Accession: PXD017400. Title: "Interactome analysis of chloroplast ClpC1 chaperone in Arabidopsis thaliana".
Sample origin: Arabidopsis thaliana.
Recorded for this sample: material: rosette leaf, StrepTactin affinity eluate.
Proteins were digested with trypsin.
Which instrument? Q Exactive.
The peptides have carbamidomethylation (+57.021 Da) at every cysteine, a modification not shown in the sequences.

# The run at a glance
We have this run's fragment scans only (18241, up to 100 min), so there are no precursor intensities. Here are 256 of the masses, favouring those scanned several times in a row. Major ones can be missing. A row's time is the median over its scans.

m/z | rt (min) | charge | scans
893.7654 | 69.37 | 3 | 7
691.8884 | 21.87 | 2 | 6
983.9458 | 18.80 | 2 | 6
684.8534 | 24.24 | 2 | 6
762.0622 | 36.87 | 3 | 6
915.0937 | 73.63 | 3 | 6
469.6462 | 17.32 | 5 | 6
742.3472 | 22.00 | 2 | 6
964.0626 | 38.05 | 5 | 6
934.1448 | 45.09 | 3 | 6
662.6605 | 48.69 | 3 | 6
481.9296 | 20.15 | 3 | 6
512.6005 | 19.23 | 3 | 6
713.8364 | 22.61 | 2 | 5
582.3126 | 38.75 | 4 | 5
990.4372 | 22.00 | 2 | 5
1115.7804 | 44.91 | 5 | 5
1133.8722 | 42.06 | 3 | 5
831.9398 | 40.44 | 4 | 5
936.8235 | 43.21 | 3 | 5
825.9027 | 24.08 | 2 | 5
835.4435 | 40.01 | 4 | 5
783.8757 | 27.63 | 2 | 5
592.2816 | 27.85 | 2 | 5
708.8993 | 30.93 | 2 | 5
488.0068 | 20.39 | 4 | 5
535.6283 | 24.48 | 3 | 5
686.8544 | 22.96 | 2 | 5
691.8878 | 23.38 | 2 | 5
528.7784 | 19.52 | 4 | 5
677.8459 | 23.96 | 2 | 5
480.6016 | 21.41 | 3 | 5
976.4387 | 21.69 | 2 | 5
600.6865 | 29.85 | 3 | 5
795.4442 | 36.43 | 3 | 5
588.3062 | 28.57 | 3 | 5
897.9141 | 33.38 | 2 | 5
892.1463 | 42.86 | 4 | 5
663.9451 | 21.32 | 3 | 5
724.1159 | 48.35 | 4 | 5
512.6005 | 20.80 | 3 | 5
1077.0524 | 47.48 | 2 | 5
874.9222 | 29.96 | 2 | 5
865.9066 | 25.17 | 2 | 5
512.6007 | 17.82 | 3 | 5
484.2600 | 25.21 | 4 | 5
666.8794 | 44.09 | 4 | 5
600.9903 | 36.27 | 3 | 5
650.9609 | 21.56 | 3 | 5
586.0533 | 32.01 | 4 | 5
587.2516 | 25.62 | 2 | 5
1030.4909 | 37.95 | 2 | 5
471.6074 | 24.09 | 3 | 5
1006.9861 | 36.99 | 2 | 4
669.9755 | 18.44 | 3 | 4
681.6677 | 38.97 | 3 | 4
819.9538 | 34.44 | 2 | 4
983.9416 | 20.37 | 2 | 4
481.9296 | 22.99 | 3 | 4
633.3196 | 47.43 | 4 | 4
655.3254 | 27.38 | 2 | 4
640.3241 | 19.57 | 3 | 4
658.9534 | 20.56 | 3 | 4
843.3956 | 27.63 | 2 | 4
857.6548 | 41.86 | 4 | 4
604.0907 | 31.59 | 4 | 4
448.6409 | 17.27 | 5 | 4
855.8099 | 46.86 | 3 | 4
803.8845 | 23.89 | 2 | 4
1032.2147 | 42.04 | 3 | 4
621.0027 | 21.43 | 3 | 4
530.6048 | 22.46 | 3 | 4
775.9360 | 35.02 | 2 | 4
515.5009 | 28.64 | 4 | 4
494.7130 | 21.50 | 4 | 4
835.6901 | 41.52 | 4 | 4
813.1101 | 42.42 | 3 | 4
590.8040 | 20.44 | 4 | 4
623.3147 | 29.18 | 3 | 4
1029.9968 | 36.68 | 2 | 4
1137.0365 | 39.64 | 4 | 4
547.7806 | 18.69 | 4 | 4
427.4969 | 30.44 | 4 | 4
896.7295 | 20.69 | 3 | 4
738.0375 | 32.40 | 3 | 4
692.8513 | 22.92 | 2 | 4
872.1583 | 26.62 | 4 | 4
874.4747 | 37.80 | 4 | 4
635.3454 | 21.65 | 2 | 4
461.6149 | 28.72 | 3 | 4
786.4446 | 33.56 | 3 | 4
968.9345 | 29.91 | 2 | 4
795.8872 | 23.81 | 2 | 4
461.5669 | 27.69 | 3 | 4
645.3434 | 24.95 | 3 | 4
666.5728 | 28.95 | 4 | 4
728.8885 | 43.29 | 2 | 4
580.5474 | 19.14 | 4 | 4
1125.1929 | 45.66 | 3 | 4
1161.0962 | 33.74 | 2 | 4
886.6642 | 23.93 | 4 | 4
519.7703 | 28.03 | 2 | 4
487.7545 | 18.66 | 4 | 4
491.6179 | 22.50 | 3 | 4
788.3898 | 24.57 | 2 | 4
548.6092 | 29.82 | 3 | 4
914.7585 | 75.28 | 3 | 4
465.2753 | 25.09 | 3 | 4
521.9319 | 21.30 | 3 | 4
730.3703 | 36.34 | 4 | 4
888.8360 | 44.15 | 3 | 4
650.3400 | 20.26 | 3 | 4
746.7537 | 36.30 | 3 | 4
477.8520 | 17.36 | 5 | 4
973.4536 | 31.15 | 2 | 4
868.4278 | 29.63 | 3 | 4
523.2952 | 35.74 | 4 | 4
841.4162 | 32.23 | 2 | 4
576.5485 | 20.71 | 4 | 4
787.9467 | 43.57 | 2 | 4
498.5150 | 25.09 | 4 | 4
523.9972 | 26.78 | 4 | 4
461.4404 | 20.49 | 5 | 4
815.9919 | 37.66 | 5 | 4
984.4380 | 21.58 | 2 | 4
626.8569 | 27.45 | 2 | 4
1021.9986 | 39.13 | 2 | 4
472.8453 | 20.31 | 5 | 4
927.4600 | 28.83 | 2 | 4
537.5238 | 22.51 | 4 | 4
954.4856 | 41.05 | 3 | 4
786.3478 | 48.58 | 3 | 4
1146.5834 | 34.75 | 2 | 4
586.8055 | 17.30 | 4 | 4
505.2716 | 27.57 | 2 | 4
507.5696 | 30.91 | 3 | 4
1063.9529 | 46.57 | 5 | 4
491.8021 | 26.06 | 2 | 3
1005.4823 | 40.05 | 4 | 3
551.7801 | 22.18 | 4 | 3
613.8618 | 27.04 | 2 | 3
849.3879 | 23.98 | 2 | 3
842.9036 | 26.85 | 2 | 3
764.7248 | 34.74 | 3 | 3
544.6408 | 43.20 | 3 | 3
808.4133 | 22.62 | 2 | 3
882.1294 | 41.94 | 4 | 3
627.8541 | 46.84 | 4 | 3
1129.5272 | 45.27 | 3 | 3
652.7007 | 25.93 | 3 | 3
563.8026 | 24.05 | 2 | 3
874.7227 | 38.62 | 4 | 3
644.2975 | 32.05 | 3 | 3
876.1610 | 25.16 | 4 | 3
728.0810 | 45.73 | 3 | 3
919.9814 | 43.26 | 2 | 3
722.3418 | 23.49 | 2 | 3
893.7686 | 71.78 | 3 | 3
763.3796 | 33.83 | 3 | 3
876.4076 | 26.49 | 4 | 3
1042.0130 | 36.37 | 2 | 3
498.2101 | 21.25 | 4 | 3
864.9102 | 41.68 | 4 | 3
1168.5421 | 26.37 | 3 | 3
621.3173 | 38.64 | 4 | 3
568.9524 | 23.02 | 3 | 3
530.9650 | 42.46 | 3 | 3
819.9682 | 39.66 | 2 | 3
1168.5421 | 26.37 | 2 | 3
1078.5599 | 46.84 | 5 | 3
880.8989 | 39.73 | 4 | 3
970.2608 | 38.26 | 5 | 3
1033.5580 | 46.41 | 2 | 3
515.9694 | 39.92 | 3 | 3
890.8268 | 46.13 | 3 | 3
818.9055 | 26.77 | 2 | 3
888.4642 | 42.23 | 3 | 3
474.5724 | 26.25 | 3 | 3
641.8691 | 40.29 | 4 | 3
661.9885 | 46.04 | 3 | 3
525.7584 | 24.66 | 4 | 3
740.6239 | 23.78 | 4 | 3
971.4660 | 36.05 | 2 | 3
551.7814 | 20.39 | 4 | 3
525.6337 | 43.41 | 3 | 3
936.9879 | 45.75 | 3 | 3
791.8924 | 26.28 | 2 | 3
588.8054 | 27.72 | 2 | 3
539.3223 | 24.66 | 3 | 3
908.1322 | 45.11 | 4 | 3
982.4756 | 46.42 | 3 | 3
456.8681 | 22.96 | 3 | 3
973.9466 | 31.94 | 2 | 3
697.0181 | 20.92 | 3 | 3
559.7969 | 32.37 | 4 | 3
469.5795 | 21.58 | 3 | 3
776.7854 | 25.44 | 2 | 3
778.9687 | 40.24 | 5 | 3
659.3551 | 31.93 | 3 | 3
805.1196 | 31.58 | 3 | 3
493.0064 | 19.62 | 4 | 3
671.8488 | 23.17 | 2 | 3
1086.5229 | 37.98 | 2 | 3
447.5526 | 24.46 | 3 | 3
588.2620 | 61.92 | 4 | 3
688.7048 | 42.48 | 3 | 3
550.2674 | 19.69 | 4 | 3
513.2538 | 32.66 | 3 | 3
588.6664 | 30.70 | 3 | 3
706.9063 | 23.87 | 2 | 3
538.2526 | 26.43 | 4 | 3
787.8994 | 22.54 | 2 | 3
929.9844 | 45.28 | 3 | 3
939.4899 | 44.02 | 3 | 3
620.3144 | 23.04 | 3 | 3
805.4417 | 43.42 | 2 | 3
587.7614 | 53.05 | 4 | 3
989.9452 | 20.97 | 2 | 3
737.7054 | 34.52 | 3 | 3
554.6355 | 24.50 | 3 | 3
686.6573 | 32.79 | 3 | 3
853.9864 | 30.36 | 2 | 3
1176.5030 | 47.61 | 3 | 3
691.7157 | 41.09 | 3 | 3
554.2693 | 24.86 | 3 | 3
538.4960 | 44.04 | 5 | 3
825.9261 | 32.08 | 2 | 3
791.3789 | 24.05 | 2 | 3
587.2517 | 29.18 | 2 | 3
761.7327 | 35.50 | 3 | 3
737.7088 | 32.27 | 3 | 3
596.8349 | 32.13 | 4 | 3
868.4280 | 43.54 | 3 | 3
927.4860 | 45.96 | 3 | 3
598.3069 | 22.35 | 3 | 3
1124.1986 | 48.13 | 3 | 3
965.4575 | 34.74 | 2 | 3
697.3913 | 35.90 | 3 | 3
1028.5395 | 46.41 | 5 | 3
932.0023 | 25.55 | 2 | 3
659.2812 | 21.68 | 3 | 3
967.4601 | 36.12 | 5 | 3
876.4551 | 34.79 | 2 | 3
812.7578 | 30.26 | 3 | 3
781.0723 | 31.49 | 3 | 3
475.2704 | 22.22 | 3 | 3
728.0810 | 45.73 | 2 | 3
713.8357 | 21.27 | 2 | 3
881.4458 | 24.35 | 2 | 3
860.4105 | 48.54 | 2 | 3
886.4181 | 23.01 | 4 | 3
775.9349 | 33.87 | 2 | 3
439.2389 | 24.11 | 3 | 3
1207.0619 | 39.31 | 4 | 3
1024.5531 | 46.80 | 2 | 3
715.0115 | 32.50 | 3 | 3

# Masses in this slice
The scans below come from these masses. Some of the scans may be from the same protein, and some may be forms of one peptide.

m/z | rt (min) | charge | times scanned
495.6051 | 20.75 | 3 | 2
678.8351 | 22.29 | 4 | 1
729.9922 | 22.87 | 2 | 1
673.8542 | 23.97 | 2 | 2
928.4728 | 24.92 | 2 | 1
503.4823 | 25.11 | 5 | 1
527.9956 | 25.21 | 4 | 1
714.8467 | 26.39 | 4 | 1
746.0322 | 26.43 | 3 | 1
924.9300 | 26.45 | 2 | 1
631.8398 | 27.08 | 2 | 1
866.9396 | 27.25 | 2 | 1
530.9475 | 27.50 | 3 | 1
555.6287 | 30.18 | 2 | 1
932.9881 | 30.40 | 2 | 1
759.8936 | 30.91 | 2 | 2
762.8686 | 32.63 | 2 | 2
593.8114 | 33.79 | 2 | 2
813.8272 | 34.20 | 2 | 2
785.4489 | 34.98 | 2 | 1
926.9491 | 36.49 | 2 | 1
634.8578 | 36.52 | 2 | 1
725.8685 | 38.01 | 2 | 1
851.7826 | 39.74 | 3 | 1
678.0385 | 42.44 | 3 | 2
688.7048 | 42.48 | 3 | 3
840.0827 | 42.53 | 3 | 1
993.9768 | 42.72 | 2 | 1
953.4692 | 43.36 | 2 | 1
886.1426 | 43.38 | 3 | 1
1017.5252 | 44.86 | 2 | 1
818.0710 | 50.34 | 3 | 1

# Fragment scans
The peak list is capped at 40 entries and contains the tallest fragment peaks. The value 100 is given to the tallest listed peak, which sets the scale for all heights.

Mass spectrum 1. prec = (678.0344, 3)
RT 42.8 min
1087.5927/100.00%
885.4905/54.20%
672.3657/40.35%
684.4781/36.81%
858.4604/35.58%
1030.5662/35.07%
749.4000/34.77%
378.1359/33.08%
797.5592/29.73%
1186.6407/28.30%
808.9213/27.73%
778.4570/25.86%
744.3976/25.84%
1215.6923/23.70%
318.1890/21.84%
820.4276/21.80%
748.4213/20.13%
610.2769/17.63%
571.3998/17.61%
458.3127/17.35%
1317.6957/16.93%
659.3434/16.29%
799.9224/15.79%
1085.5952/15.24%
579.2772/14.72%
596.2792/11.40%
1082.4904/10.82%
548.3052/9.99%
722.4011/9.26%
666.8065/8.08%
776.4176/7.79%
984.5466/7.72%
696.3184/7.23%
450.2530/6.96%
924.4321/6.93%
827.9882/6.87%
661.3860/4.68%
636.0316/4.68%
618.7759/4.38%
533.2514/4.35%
Proposed peptide: DFDVLNLKGPLAGIEFQR
Match probability: 0.99
Protein: hypothetical protein (AT9943_LOCUS17149, A0A7G2F241)
Explained peaks: 378.14 b3; 450.25 y3; 579.28 y4; 672.37 p-NH3^3; 749.40 y6; 778.46 y14^2; 820.43 y7; 827.99 y15^2; 885.49 y16^2; 1030.57 y9; 1087.59 y10; 1215.69 y11
Another precursor seems to contribute: FGIVEGLMTTVHSITATQK, 3+, precursor 678.37. Ions: 548.31 y5; 661.39 y6; 748.42 y7; 984.55 y9; 1085.60 y10; 1186.64 y11; 1317.70 y12

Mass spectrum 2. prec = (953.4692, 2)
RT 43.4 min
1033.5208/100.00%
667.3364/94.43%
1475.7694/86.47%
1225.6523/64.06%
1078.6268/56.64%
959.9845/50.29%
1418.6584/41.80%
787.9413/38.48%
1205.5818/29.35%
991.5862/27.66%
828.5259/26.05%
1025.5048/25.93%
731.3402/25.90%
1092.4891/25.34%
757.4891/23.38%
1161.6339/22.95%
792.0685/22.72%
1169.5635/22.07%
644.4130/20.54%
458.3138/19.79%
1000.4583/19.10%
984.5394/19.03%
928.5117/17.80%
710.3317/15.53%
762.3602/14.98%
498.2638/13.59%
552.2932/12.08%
Proposed peptide: EATESYM(+15.99)SYALSVLLGR
Match probability: 0.99
Protein: DNA gyrase subunit A, chloroplastic/mitochondrial (GYRA, Q9CAF6)
Explained peaks: 458.31 y4; 644.41 y6; 757.49 y7; 828.53 y8; 991.59 y9; 1078.63 y10; 1225.65 y11; 1475.77 y13

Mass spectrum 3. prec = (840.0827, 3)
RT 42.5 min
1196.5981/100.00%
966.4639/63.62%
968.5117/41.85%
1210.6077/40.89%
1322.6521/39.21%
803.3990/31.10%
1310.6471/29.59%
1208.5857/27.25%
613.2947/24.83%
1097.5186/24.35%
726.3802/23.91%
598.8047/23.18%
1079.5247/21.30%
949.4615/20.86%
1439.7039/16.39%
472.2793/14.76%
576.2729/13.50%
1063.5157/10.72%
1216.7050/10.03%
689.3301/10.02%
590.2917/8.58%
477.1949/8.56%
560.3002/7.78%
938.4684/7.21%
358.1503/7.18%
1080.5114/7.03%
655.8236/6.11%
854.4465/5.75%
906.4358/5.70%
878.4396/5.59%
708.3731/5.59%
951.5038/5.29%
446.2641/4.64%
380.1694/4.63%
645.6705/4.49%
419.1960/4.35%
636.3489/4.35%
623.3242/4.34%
Proposed peptide: LPSEYVNYLENPMEIIHEAEK
Match probability: 0.90
Protein: ATP-dependent DNA helicase At3g02060, chloroplastic (At3g02060, F4JFJ3)
Explained peaks: 576.27 internal-PSEYV; 590.29 b5; 598.80 y10^2; 613.29 y5; 655.82 y11^2; 708.37 y6-H2O; 726.38 y6; 803.40 b7; 906.44 y15-H2O^2; 938.47 a8; 966.46 b8; 968.51 y8; 1079.52 b9; 1196.60 y10; 1208.59 b10; 1310.65 y11; 1322.65 b11; 1439.70 y12

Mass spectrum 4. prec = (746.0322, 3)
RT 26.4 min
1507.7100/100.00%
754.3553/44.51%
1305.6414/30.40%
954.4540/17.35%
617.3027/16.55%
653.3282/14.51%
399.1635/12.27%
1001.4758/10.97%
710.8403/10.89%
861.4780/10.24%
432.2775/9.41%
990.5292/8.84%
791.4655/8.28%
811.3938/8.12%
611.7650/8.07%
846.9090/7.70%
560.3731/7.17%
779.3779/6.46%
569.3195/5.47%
Proposed peptide: TVQSEAISDSNNEDWKATLK
Match probability: 0.90
Protein: DEAD-box ATP-dependent RNA helicase 6 (RH6, Q94BV4)
Explained peaks: 432.28 y4; 560.37 y5; 653.33 y11^2; 710.84 y12^2; 754.36 y13^2; 861.48 y7; 954.45 y17^2; 990.53 y8; 1305.64 y11; 1507.71 y13

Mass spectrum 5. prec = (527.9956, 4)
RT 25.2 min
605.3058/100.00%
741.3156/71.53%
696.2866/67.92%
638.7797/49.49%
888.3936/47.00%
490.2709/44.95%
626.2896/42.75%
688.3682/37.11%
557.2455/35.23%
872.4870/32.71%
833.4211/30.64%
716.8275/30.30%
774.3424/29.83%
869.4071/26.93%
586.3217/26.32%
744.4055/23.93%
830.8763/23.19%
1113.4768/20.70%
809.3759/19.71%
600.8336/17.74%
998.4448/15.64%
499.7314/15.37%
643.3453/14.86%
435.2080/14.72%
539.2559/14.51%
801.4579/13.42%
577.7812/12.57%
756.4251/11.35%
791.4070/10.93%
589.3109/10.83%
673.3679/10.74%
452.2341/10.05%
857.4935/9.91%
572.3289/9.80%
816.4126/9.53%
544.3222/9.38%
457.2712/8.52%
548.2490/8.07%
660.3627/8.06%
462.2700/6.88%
Proposed peptide: unidentified

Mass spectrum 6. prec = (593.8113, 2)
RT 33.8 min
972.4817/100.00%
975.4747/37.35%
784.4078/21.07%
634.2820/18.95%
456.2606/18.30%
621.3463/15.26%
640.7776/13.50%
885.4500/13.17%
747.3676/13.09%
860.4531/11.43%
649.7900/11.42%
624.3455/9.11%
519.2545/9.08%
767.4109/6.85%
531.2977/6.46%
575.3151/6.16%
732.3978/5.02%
Proposed peptide: TISTYIDAFR
Match probability: 0.90
Protein: Aspartate--tRNA ligase 1, cytoplasmic (At4g26870, Q8H104)
Explained peaks: 621.35 y5; 784.41 y6; 885.45 y7; 972.48 y8

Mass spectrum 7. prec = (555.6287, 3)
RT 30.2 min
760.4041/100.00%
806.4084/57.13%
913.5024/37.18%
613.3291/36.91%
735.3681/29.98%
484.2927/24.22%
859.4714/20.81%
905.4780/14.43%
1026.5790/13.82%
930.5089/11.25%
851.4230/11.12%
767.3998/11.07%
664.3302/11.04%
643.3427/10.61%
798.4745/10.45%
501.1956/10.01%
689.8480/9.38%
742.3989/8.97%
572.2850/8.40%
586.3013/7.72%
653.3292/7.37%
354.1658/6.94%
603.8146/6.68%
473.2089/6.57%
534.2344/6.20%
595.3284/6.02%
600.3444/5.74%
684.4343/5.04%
Proposed peptide: YSDKGLAAVFESHLK
Match probability: 0.90
Protein: Pentatricopeptide repeat-containing protein At4g16390, chloroplastic (P67, Q8GWE0)
Explained peaks: 484.29 y4; 595.33 y5-H2O; 613.33 y5; 664.33 b6; 735.37 b7; 742.40 y6-H2O; 760.40 y6; 806.41 b8; 859.47 y7; 905.48 b9; 930.51 y8

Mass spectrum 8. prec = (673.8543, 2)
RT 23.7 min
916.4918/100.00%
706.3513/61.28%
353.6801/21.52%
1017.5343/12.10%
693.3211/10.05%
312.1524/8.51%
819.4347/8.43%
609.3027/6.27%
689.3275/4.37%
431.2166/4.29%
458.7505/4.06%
Proposed peptide: LSETPLPPSSYR
Match probability: 0.90
Protein: hypothetical protein (AT9943_LOCUS17149, A0A7G2F241)
Explained peaks: 312.15 b3-H2O; 353.68 y6^2; 431.22 b4; 458.75 y8^2; 609.30 y5; 689.33 y6-NH3; 706.35 y6; 819.43 y7; 916.49 y8; 1017.53 y9

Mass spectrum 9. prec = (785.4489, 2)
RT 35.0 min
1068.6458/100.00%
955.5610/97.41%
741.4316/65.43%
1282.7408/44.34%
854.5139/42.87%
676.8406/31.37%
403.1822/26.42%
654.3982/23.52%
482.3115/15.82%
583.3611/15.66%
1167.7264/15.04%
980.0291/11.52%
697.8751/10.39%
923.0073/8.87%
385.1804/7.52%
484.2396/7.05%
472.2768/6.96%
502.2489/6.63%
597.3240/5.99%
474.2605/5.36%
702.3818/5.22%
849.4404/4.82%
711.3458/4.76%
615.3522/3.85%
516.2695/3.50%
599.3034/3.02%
Proposed peptide: TSVDVLTLSATPIPR
Match probability: 0.99
Protein: ATP-dependent DNA helicase At3g02060, chloroplastic (At3g02060, F4JFJ3)
Explained peaks: 403.18 b4; 474.26 a5; 482.31 y4; 484.24 b5-H2O; 502.25 b5; 583.36 y5; 597.32 b6-H2O; 654.40 y6; 741.43 y7; 854.51 y8; 955.56 y9; 1068.65 y10; 1167.73 y11; 1282.74 y12

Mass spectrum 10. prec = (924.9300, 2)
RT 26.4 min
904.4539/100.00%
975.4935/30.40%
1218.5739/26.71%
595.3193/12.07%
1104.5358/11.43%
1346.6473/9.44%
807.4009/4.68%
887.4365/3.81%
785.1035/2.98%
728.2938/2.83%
Proposed peptide: EMLEQNEAPPDAVSYR
Match probability: 0.90
Protein: Pentatricopeptide repeat-containing protein At3g53700, chloroplastic (MEE40, Q9LFF1)
Explained peaks: 595.32 y5; 728.29 b6-NH3; 807.40 y7; 887.44 y8-NH3; 904.45 y8; 975.49 y9; 1104.54 y10; 1218.57 y11; 1346.65 y12

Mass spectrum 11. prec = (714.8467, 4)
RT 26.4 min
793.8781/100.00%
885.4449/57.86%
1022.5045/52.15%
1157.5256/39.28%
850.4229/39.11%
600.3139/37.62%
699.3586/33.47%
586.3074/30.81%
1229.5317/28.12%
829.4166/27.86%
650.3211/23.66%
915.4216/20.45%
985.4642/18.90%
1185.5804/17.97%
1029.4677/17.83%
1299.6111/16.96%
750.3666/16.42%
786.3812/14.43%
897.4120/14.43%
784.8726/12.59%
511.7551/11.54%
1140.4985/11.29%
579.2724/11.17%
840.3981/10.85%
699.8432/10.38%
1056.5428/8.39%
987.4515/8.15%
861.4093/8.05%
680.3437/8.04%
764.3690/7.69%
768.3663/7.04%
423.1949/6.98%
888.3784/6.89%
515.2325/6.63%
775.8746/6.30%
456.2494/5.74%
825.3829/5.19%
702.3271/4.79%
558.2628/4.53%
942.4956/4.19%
Proposed peptide: AVDHYLSENQISTVNYHGEVPAEQR
Match probability: 0.99
Protein: DEAD-box ATP-dependent RNA helicase 39 (RH39, Q56X76)
Explained peaks: 423.19 b4; 511.76 y9^2; 515.23 b9^2; 579.27 b10^2; 600.31 y5; 699.84 y12^2; 750.37 y13^2; 768.37 b7-H2O; 784.87 y14-H2O^2; 786.38 b7; 793.88 y14^2; 850.42 y15^2; 885.44 y8; 897.41 b8-H2O; 915.42 b8; 1022.50 y9; 1029.47 b9; 1140.50 b10-NH3; 1157.53 b10; 1299.61 y11

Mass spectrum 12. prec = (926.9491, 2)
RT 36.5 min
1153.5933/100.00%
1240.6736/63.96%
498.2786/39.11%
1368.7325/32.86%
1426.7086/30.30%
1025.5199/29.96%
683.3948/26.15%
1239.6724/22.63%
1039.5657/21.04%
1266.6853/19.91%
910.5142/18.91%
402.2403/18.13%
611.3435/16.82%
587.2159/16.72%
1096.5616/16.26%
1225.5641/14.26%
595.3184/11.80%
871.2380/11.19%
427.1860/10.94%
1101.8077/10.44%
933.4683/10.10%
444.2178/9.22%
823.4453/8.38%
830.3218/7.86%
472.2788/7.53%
Proposed peptide: not identified

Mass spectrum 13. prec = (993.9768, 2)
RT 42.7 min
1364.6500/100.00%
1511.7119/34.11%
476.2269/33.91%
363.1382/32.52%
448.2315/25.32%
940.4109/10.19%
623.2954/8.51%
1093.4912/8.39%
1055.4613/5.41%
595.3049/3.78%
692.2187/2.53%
Proposed peptide: (-17.03)-QHNIFPLVDGFGEYDPR
Match probability: 0.90
Protein: Pentatricopeptide repeat-containing protein MRL1, chloroplastic (MRL1, Q0WLC6)
Explained peaks: 363.14 b3; 448.23 a4; 476.23 b4; 623.30 b5; 940.41 y8; 1055.46 y9; 1364.65 y12; 1511.71 y13

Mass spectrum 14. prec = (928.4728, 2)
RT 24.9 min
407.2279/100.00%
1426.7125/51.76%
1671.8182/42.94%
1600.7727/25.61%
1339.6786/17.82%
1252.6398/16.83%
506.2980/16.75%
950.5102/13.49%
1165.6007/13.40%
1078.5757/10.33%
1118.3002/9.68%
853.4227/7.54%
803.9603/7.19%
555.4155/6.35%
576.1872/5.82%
Proposed peptide: AIASSSSSSQTTELVPYK
Match probability: 0.99
Protein: Quinolinate synthase, chloroplastic (QS, Q9FGS4)
Explained peaks: 407.23 y3; 506.30 y4; 950.51 y8; 1078.58 y9; 1165.60 y10; 1252.64 y11; 1339.68 y12; 1426.71 y13; 1600.77 y15; 1671.82 y16

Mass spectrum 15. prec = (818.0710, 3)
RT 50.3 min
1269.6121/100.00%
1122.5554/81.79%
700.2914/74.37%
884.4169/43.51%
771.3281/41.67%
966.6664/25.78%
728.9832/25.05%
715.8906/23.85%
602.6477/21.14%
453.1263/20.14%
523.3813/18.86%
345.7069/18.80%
Proposed peptide: IPVPFSPPDGDFWLLAGDW(+31.99)YK
Match probability: 0.35
Protein: At4g22010 (SKS4, O65449), if the peptide is right
Explained peaks: 700.29 y5; 771.33 y6; 884.42 y7; 1269.61 b12

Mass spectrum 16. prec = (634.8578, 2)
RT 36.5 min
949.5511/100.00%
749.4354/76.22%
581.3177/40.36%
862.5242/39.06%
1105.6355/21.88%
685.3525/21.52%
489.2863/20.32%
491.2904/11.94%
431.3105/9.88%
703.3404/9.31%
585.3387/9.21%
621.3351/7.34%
Proposed peptide: YGVSLLFTNVR
Match probability: 0.99
Protein: MGS-like domain-containing protein (At2g35040, A0A5S9X4B6)
Explained peaks: 489.29 y4; 749.44 y6; 862.52 y7; 949.55 y8; 1105.64 y10

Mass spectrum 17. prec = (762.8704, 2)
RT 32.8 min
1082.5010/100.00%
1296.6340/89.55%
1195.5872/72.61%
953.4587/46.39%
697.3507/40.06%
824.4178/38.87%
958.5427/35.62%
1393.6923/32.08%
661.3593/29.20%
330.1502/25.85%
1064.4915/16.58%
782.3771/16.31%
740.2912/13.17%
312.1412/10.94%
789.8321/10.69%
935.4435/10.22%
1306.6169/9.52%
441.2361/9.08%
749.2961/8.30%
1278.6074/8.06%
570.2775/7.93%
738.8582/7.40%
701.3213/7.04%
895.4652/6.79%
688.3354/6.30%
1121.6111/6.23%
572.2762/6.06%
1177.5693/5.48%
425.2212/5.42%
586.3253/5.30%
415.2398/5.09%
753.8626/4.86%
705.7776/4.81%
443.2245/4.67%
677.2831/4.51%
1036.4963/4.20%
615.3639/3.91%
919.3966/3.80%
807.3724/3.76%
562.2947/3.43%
Proposed peptide: no confident match

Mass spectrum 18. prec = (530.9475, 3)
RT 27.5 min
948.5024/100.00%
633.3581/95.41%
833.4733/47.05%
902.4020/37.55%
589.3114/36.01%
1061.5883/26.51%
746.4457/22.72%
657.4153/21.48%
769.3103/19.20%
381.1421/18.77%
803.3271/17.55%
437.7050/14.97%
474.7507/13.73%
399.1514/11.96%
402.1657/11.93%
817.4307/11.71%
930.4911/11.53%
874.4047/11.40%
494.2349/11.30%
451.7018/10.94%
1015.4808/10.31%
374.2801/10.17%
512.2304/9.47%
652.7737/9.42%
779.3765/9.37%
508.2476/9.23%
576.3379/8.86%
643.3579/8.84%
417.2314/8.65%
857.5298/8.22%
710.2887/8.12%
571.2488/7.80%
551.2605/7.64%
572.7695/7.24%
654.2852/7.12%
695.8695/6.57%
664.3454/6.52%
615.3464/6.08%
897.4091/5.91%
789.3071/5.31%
Proposed peptide: EASELIDSIGSDVKK
Match probability: 0.99
Protein: Pentatricopeptide repeat-containing protein At4g16390, chloroplastic (P67, Q8GWE0)
Explained peaks: 374.28 y3; 399.15 b4-H2O; 474.75 y9^2; 512.23 b5-H2O; 576.34 y5; 615.35 y6-H2O; 633.36 y6; 643.36 y12-H2O^2; 695.87 y13^2; 746.45 y7; 833.47 y8; 930.49 y9-H2O; 948.50 y9; 1015.48 b10; 1061.59 y10

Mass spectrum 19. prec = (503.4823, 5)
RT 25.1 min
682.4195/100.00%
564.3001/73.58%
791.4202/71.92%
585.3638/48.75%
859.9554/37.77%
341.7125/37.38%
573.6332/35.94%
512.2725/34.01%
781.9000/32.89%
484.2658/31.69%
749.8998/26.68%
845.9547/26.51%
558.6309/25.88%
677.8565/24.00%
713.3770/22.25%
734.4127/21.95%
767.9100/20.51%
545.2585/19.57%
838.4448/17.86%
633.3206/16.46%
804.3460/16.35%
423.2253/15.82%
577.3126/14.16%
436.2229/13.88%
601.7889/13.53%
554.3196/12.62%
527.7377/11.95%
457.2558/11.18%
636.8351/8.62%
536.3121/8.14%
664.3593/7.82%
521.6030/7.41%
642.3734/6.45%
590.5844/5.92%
Proposed peptide: GVGPHKDHIYLHLNHLPPEVLK
Match probability: 0.60
Protein: Succinate dehydrogenase [ubiquinone] flavoprotein subunit 1, mitochondrial (SDH1-1, O82663), if the peptide is right
Explained peaks: 341.71 y6^2; 423.23 internal-PPEV; 536.31 internal-PPEVL; 573.63 b15^3; 585.36 y5; 677.86 b12^2; 682.42 y6; 791.42 b14^2; 859.96 b15^2

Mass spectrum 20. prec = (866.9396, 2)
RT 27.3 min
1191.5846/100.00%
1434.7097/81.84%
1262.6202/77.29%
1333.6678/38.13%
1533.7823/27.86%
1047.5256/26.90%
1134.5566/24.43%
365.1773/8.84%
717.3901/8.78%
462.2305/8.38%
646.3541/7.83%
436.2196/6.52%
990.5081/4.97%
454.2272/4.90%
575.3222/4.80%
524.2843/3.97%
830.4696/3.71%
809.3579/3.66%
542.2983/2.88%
Proposed peptide: QAVTAAGSGCIAALSAER
Match probability: 0.99
Protein: NADPH-dependent thioredoxin reductase 3 (NTRC, O22229)
Explained peaks: 454.23 b5-NH3; 462.23 y4; 524.28 b6-H2O; 542.30 b6; 575.32 y5; 646.35 y6; 717.39 y7; 830.47 y8; 990.51 y9; 1047.53 y10; 1134.56 y11; 1191.58 y12; 1262.62 y13; 1333.67 y14; 1434.71 y15; 1533.78 y16

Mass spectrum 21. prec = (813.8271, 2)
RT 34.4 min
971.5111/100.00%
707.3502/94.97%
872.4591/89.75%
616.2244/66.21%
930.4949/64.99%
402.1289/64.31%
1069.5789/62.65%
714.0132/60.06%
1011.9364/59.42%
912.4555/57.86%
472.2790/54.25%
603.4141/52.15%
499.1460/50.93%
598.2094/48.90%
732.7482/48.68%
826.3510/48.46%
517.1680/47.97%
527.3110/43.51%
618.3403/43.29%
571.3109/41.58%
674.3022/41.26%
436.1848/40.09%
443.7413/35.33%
Proposed peptide: none found

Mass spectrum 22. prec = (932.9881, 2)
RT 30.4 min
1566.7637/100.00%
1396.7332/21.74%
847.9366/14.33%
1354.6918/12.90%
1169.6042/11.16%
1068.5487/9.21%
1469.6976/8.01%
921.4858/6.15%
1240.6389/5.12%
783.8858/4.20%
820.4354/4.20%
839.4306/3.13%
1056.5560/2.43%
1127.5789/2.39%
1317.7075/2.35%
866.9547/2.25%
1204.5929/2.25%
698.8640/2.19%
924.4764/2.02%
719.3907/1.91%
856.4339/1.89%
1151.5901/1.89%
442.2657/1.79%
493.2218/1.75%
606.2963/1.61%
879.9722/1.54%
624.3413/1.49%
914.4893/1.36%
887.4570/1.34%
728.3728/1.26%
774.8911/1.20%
Proposed peptide: GIKPDNATFTTIISCAR
Match probability: 0.99
Protein: Pentatricopeptide repeat-containing protein At4g16390, chloroplastic (P67, Q8GWE0)
Explained peaks: 493.22 y4; 606.30 y5; 719.39 y6; 774.89 y14-H2O^2; 783.89 y14^2; 820.44 y7; 839.43 y15-NH3^2; 847.94 y15^2; 921.49 y8; 924.48 p-NH3^2; 1068.55 y9; 1151.59 y10-H2O; 1169.60 y10; 1240.64 y11; 1354.69 y12; 1469.70 y13; 1566.76 y14

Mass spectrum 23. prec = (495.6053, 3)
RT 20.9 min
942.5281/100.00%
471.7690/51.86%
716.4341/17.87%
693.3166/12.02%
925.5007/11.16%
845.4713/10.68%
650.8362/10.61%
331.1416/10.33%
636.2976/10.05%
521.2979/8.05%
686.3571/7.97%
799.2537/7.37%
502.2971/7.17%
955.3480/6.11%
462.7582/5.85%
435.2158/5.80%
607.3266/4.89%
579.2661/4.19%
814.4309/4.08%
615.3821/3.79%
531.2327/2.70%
Proposed peptide: INSEVVNISLPDGK
Match probability: 0.60
Protein: Wall-associated receptor kinase-like 6 (WAKL6, Q8GXQ3), if the peptide is right
Explained peaks: 462.76 y9-H2O^2; 471.77 y9^2; 521.30 y10^2; 686.36 y13^2; 925.50 y9-NH3; 942.53 y9

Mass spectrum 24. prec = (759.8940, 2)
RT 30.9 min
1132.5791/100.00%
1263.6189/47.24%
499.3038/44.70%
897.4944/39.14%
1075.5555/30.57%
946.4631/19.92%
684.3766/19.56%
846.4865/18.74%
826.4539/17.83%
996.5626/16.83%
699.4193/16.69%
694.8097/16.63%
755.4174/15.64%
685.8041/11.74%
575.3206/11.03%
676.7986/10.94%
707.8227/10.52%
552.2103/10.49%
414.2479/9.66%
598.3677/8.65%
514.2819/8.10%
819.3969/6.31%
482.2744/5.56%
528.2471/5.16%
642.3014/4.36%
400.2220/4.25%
Proposed peptide: AAIMGGGDFTVPVQR
Match probability: 0.99
Protein: hypothetical protein (AT9943_LOCUS17149, A0A7G2F241)
Explained peaks: 482.27 y4-NH3; 499.30 y4; 598.37 y5; 699.42 y6; 846.49 y7; 1075.56 y10; 1132.58 y11; 1263.62 y12

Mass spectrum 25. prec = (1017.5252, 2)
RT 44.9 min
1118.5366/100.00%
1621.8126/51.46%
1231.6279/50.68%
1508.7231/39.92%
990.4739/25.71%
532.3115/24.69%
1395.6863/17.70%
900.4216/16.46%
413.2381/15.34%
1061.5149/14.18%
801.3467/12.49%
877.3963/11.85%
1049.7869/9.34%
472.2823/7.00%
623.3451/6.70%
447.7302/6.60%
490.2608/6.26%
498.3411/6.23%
Proposed peptide: ALEVLNYLGALDDDGNLTK
Match probability: 0.90
Protein: Probable pre-mRNA-splicing factor ATP-dependent RNA helicase DEAH2 (At3g62310, Q9LZQ9)
Explained peaks: 413.24 b4; 532.31 y5; 623.35 b6-NH3; 877.40 y8; 990.47 y9; 1061.51 y10; 1118.54 y11; 1231.63 y12; 1508.72 y14; 1621.81 y15

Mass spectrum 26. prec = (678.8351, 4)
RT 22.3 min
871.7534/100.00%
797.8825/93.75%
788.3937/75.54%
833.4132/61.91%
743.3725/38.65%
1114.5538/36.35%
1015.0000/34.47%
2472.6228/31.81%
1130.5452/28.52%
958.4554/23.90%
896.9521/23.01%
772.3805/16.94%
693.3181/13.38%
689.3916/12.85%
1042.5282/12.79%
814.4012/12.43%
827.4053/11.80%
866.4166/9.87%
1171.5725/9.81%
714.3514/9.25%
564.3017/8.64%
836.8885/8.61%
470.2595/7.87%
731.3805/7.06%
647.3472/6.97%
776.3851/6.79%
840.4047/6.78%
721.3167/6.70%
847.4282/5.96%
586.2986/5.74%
Proposed peptide: VDGNVAQLDKESGEVESEHSGLKER
Match probability: 0.99
Protein: Cleavage and polyadenylation specificity factor subunit 3-I (CPSF73-I, Q9C952)
Explained peaks: 586.30 y10^2; 689.39 y6; 743.37 y20^3; 772.38 y14^2; 776.39 y21^3; 814.40 y22^3; 833.41 y23^3; 836.89 y15^2; 871.75 y24^3; 958.46 y17^2; 1015.00 y18^2; 1042.53 y9; 1114.55 y20^2; 1171.57 y10

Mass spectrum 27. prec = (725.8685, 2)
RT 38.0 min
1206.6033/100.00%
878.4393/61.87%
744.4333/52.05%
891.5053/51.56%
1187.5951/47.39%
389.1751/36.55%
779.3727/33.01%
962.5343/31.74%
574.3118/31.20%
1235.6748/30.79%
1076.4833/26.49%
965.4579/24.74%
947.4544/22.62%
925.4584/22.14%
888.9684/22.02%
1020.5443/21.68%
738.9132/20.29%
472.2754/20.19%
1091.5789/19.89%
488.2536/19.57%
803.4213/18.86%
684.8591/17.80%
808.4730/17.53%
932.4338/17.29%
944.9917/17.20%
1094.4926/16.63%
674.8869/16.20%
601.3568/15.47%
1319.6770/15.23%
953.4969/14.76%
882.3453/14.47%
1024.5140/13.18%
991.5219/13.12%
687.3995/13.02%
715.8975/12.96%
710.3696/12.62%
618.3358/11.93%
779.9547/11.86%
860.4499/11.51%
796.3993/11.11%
Proposed peptide: MLDEAFGILQDAK
Match probability: 0.99
Protein: Pentatricopeptide repeat-containing protein MRL1, chloroplastic (MRL1, Q0WLC6)
Explained peaks: 574.31 y5; 687.40 y6; 744.43 y7; 891.51 y8; 962.53 y9; 1091.58 y10; 1206.60 y11; 1319.68 y12

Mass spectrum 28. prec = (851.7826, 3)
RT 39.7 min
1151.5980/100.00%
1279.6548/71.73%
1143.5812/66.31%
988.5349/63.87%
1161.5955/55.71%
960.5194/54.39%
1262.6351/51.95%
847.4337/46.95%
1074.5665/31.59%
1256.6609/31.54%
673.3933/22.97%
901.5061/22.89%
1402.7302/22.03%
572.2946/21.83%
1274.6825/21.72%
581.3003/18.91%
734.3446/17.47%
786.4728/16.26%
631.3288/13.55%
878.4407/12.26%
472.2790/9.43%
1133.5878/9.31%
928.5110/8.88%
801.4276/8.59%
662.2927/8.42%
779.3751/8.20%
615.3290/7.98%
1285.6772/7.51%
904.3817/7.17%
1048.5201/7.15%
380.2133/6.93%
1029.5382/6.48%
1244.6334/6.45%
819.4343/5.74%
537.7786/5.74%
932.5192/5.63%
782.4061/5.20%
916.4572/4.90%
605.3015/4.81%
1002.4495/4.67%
Proposed peptide: IEHPQELINSIQYSDLANEVLK
Match probability: 0.99
Protein: hypothetical protein (AT9943_LOCUS17149, A0A7G2F241)
Explained peaks: 537.78 b9^2; 572.29 b10-H2O^2; 581.30 b10^2; 605.30 b5; 631.33 y11-H2O^2; 673.39 y6; 734.34 b6; 786.47 y7; 819.43 a7; 847.43 b7; 901.51 y8; 932.52 a8; 960.52 b8; 988.53 y9; 1074.57 b9; 1133.59 y10-H2O; 1143.58 b10-H2O; 1151.60 y10; 1161.60 b10; 1256.66 b11-H2O; 1262.64 y11-NH3; 1274.68 b11; 1279.65 y11; 1402.73 b12

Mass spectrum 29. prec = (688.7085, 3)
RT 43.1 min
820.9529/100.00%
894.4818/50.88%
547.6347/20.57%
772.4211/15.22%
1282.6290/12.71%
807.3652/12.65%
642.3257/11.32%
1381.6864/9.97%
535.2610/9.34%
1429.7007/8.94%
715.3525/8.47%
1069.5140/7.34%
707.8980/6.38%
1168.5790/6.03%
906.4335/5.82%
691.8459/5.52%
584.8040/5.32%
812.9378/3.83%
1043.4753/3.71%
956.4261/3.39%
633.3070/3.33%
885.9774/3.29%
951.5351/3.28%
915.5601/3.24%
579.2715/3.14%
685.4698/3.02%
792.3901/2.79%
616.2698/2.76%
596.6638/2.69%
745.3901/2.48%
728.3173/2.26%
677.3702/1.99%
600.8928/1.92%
Proposed peptide: YLFPEESRVEELVNVLK
Match probability: 0.90
Protein: Quinolinate synthase, chloroplastic (QS, Q9FGS4)
Explained peaks: 547.63 y14^3; 685.47 y6; 707.90 y12^2; 772.42 y13^2; 820.95 y14^2; 885.98 y15-NH3^2; 894.48 y15^2

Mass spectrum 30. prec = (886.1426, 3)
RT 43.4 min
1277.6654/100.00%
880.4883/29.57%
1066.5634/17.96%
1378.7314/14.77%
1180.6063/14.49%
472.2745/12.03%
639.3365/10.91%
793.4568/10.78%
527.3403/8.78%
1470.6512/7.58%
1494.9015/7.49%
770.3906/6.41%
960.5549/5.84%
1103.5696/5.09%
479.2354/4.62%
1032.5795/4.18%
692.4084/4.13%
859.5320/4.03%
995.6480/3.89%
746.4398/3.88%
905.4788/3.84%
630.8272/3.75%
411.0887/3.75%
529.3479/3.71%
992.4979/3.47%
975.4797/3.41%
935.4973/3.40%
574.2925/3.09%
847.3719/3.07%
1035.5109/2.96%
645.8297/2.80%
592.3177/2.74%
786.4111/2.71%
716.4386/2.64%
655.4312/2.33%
Proposed peptide: IIYKDLITNGFTPNWSTYAALVR
Match probability: 0.90
Protein: Pentatricopeptide repeat-containing protein At4g16390, chloroplastic (P67, Q8GWE0)
Explained peaks: 472.27 b8-NH3^2; 529.35 y5; 630.83 y11-NH3^2; 639.34 y11^2; 692.41 y6; 746.44 b6; 793.46 y7; 859.53 b7; 880.49 y8; 1066.56 y9; 1180.61 y10; 1277.67 y11; 1378.73 y12

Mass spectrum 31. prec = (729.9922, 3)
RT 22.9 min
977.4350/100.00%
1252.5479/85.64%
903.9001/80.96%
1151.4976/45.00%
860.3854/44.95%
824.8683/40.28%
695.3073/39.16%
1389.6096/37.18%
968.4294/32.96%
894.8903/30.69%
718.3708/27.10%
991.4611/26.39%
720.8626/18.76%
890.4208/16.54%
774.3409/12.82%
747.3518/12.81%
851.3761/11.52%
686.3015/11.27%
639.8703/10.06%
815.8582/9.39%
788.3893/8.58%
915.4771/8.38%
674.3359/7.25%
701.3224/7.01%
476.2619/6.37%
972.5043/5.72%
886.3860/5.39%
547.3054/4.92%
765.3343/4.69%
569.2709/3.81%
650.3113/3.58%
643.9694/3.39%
Proposed peptide: AYFSATSAHTCTGDGNAMVAR
Match probability: 0.99
Protein: Succinate dehydrogenase [ubiquinone] flavoprotein subunit 1, mitochondrial (SDH1-1, O82663) (or a close relative)
Explained peaks: 547.31 y5; 686.30 y13-H2O^2; 695.31 y13^2; 718.37 y7; 765.33 y15-H2O^2; 774.34 y15^2; 815.86 y16-H2O^2; 824.87 y16^2; 851.38 y17-H2O^2; 860.39 y17^2; 890.42 y9; 894.89 y18-H2O^2; 903.90 y18^2; 968.43 y19-H2O^2; 977.44 y19^2; 991.46 y10; 1151.50 y11; 1252.55 y12; 1389.61 y13

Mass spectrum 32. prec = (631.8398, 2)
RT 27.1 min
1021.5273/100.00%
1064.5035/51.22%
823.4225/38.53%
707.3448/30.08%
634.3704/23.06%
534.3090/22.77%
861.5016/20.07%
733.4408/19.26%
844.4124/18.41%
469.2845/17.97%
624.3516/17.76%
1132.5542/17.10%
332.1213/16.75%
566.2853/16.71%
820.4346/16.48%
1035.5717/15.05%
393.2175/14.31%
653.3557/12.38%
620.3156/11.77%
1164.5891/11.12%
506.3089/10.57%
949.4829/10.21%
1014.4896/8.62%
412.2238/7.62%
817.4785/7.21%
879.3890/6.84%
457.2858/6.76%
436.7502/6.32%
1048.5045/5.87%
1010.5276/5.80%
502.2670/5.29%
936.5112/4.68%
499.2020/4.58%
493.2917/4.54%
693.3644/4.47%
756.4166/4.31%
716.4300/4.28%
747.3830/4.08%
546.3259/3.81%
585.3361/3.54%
Proposed peptide: IQCQVQIAFR
Match probability: 0.99
Protein: Aspartate--tRNA ligase 1, cytoplasmic (At4g26870, Q8H104)
Explained peaks: 393.22 y3; 506.31 y4; 634.37 y5; 733.44 y6; 861.50 y7; 1021.53 y8; 1132.55 y9-NH3

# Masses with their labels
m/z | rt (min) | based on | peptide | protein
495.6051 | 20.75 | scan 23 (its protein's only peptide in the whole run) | INSEVVNISLPDGK (uncertain) | WAKL6, if the peptide is right (rests on one peptide)
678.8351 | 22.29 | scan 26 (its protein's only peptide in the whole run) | VDGNVAQLDKESGEVESEHSGLKER | CPSF73-I (rests on one peptide)
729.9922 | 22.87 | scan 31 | AYFSATSAHTCTGDGNAMVAR | SDH1-1 (or a close relative)
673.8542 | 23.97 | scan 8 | LSETPLPPSSYR | hypothetical protein (A0A7G2F241)
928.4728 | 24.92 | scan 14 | AIASSSSSSQTTELVPYK | QS
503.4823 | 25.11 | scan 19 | GVGPHKDHIYLHLNHLPPEVLK (uncertain) | SDH1-1, if the peptide is right
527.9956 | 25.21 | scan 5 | no label | -
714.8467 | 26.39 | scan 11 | AVDHYLSENQISTVNYHGEVPAEQR | RH39
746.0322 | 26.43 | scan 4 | TVQSEAISDSNNEDWKATLK | RH6
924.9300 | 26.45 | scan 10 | EMLEQNEAPPDAVSYR | MEE40
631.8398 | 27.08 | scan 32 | IQCQVQIAFR | At4g26870
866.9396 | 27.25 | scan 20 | QAVTAAGSGCIAALSAER | NTRC
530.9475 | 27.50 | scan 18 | EASELIDSIGSDVKK | P67
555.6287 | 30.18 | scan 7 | YSDKGLAAVFESHLK | P67
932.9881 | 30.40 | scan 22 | GIKPDNATFTTIISCAR | P67
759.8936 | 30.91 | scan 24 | AAIMGGGDFTVPVQR | hypothetical protein (A0A7G2F241)
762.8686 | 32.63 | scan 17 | no label | -
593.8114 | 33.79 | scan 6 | TISTYIDAFR | At4g26870
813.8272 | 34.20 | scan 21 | no label | -
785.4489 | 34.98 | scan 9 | TSVDVLTLSATPIPR | At3g02060
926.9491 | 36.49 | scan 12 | no label | -
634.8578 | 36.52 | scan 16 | YGVSLLFTNVR | MGS-like domain-containing protein (A0A5S9X4B6)
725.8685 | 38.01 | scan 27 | MLDEAFGILQDAK | MRL1
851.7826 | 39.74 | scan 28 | IEHPQELINSIQYSDLANEVLK | hypothetical protein (A0A7G2F241)
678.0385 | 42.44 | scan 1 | DFDVLNLKGPLAGIEFQR | hypothetical protein (A0A7G2F241)
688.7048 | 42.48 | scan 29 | YLFPEESRVEELVNVLK | QS
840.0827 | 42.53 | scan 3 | LPSEYVNYLENPMEIIHEAEK | At3g02060
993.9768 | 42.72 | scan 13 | (-17.03)-QHNIFPLVDGFGEYDPR | MRL1
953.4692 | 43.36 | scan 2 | EATESYM(+15.99)SYALSVLLGR | GYRA
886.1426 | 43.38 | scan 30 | IIYKDLITNGFTPNWSTYAALVR | P67
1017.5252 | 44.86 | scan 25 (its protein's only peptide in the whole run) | ALEVLNYLGALDDDGNLTK | At3g62310 (rests on one peptide)
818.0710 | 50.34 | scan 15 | IPVPFSPPDGDFWLLAGDW(+31.99)YK (only a guess) | SKS4, if the peptide is right

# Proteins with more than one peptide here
- Scans 1, 8, 24 and 28: 4 peptides of hypothetical protein (AT9943_LOCUS17149, A0A7G2F241). These scans cover residues 743-764, 844-861, 867-881 and 890-901 of its 1039 residues.
- Scans 3 and 9: 2 peptides of ATP-dependent DNA helicase At3g02060, chloroplastic (At3g02060, F4JFJ3). These scans cover residues 418-432 and 680-700 of its 823 residues.
- Scans 6 and 32: 2 peptides of Aspartate--tRNA ligase 1, cytoplasmic (At4g26870, Q8H104). These scans cover residues 229-238 and 482-491 of its 532 residues.
- Scans 7, 18, 22 and 30: 4 peptides of Pentatricopeptide repeat-containing protein At4g16390, chloroplastic (P67, Q8GWE0). These scans cover residues 205-221, 336-358, 544-558 and 650-664 of its 702 residues.
- Scans 13 and 27: 2 peptides of Pentatricopeptide repeat-containing protein MRL1, chloroplastic (MRL1, Q0WLC6). These scans cover residues 694-706 and 912-928 of its 1089 residues.
- Scans 14 and 29: 2 peptides of Quinolinate synthase, chloroplastic (QS, Q9FGS4). These scans cover residues 70-87 and 255-271 of its 718 residues.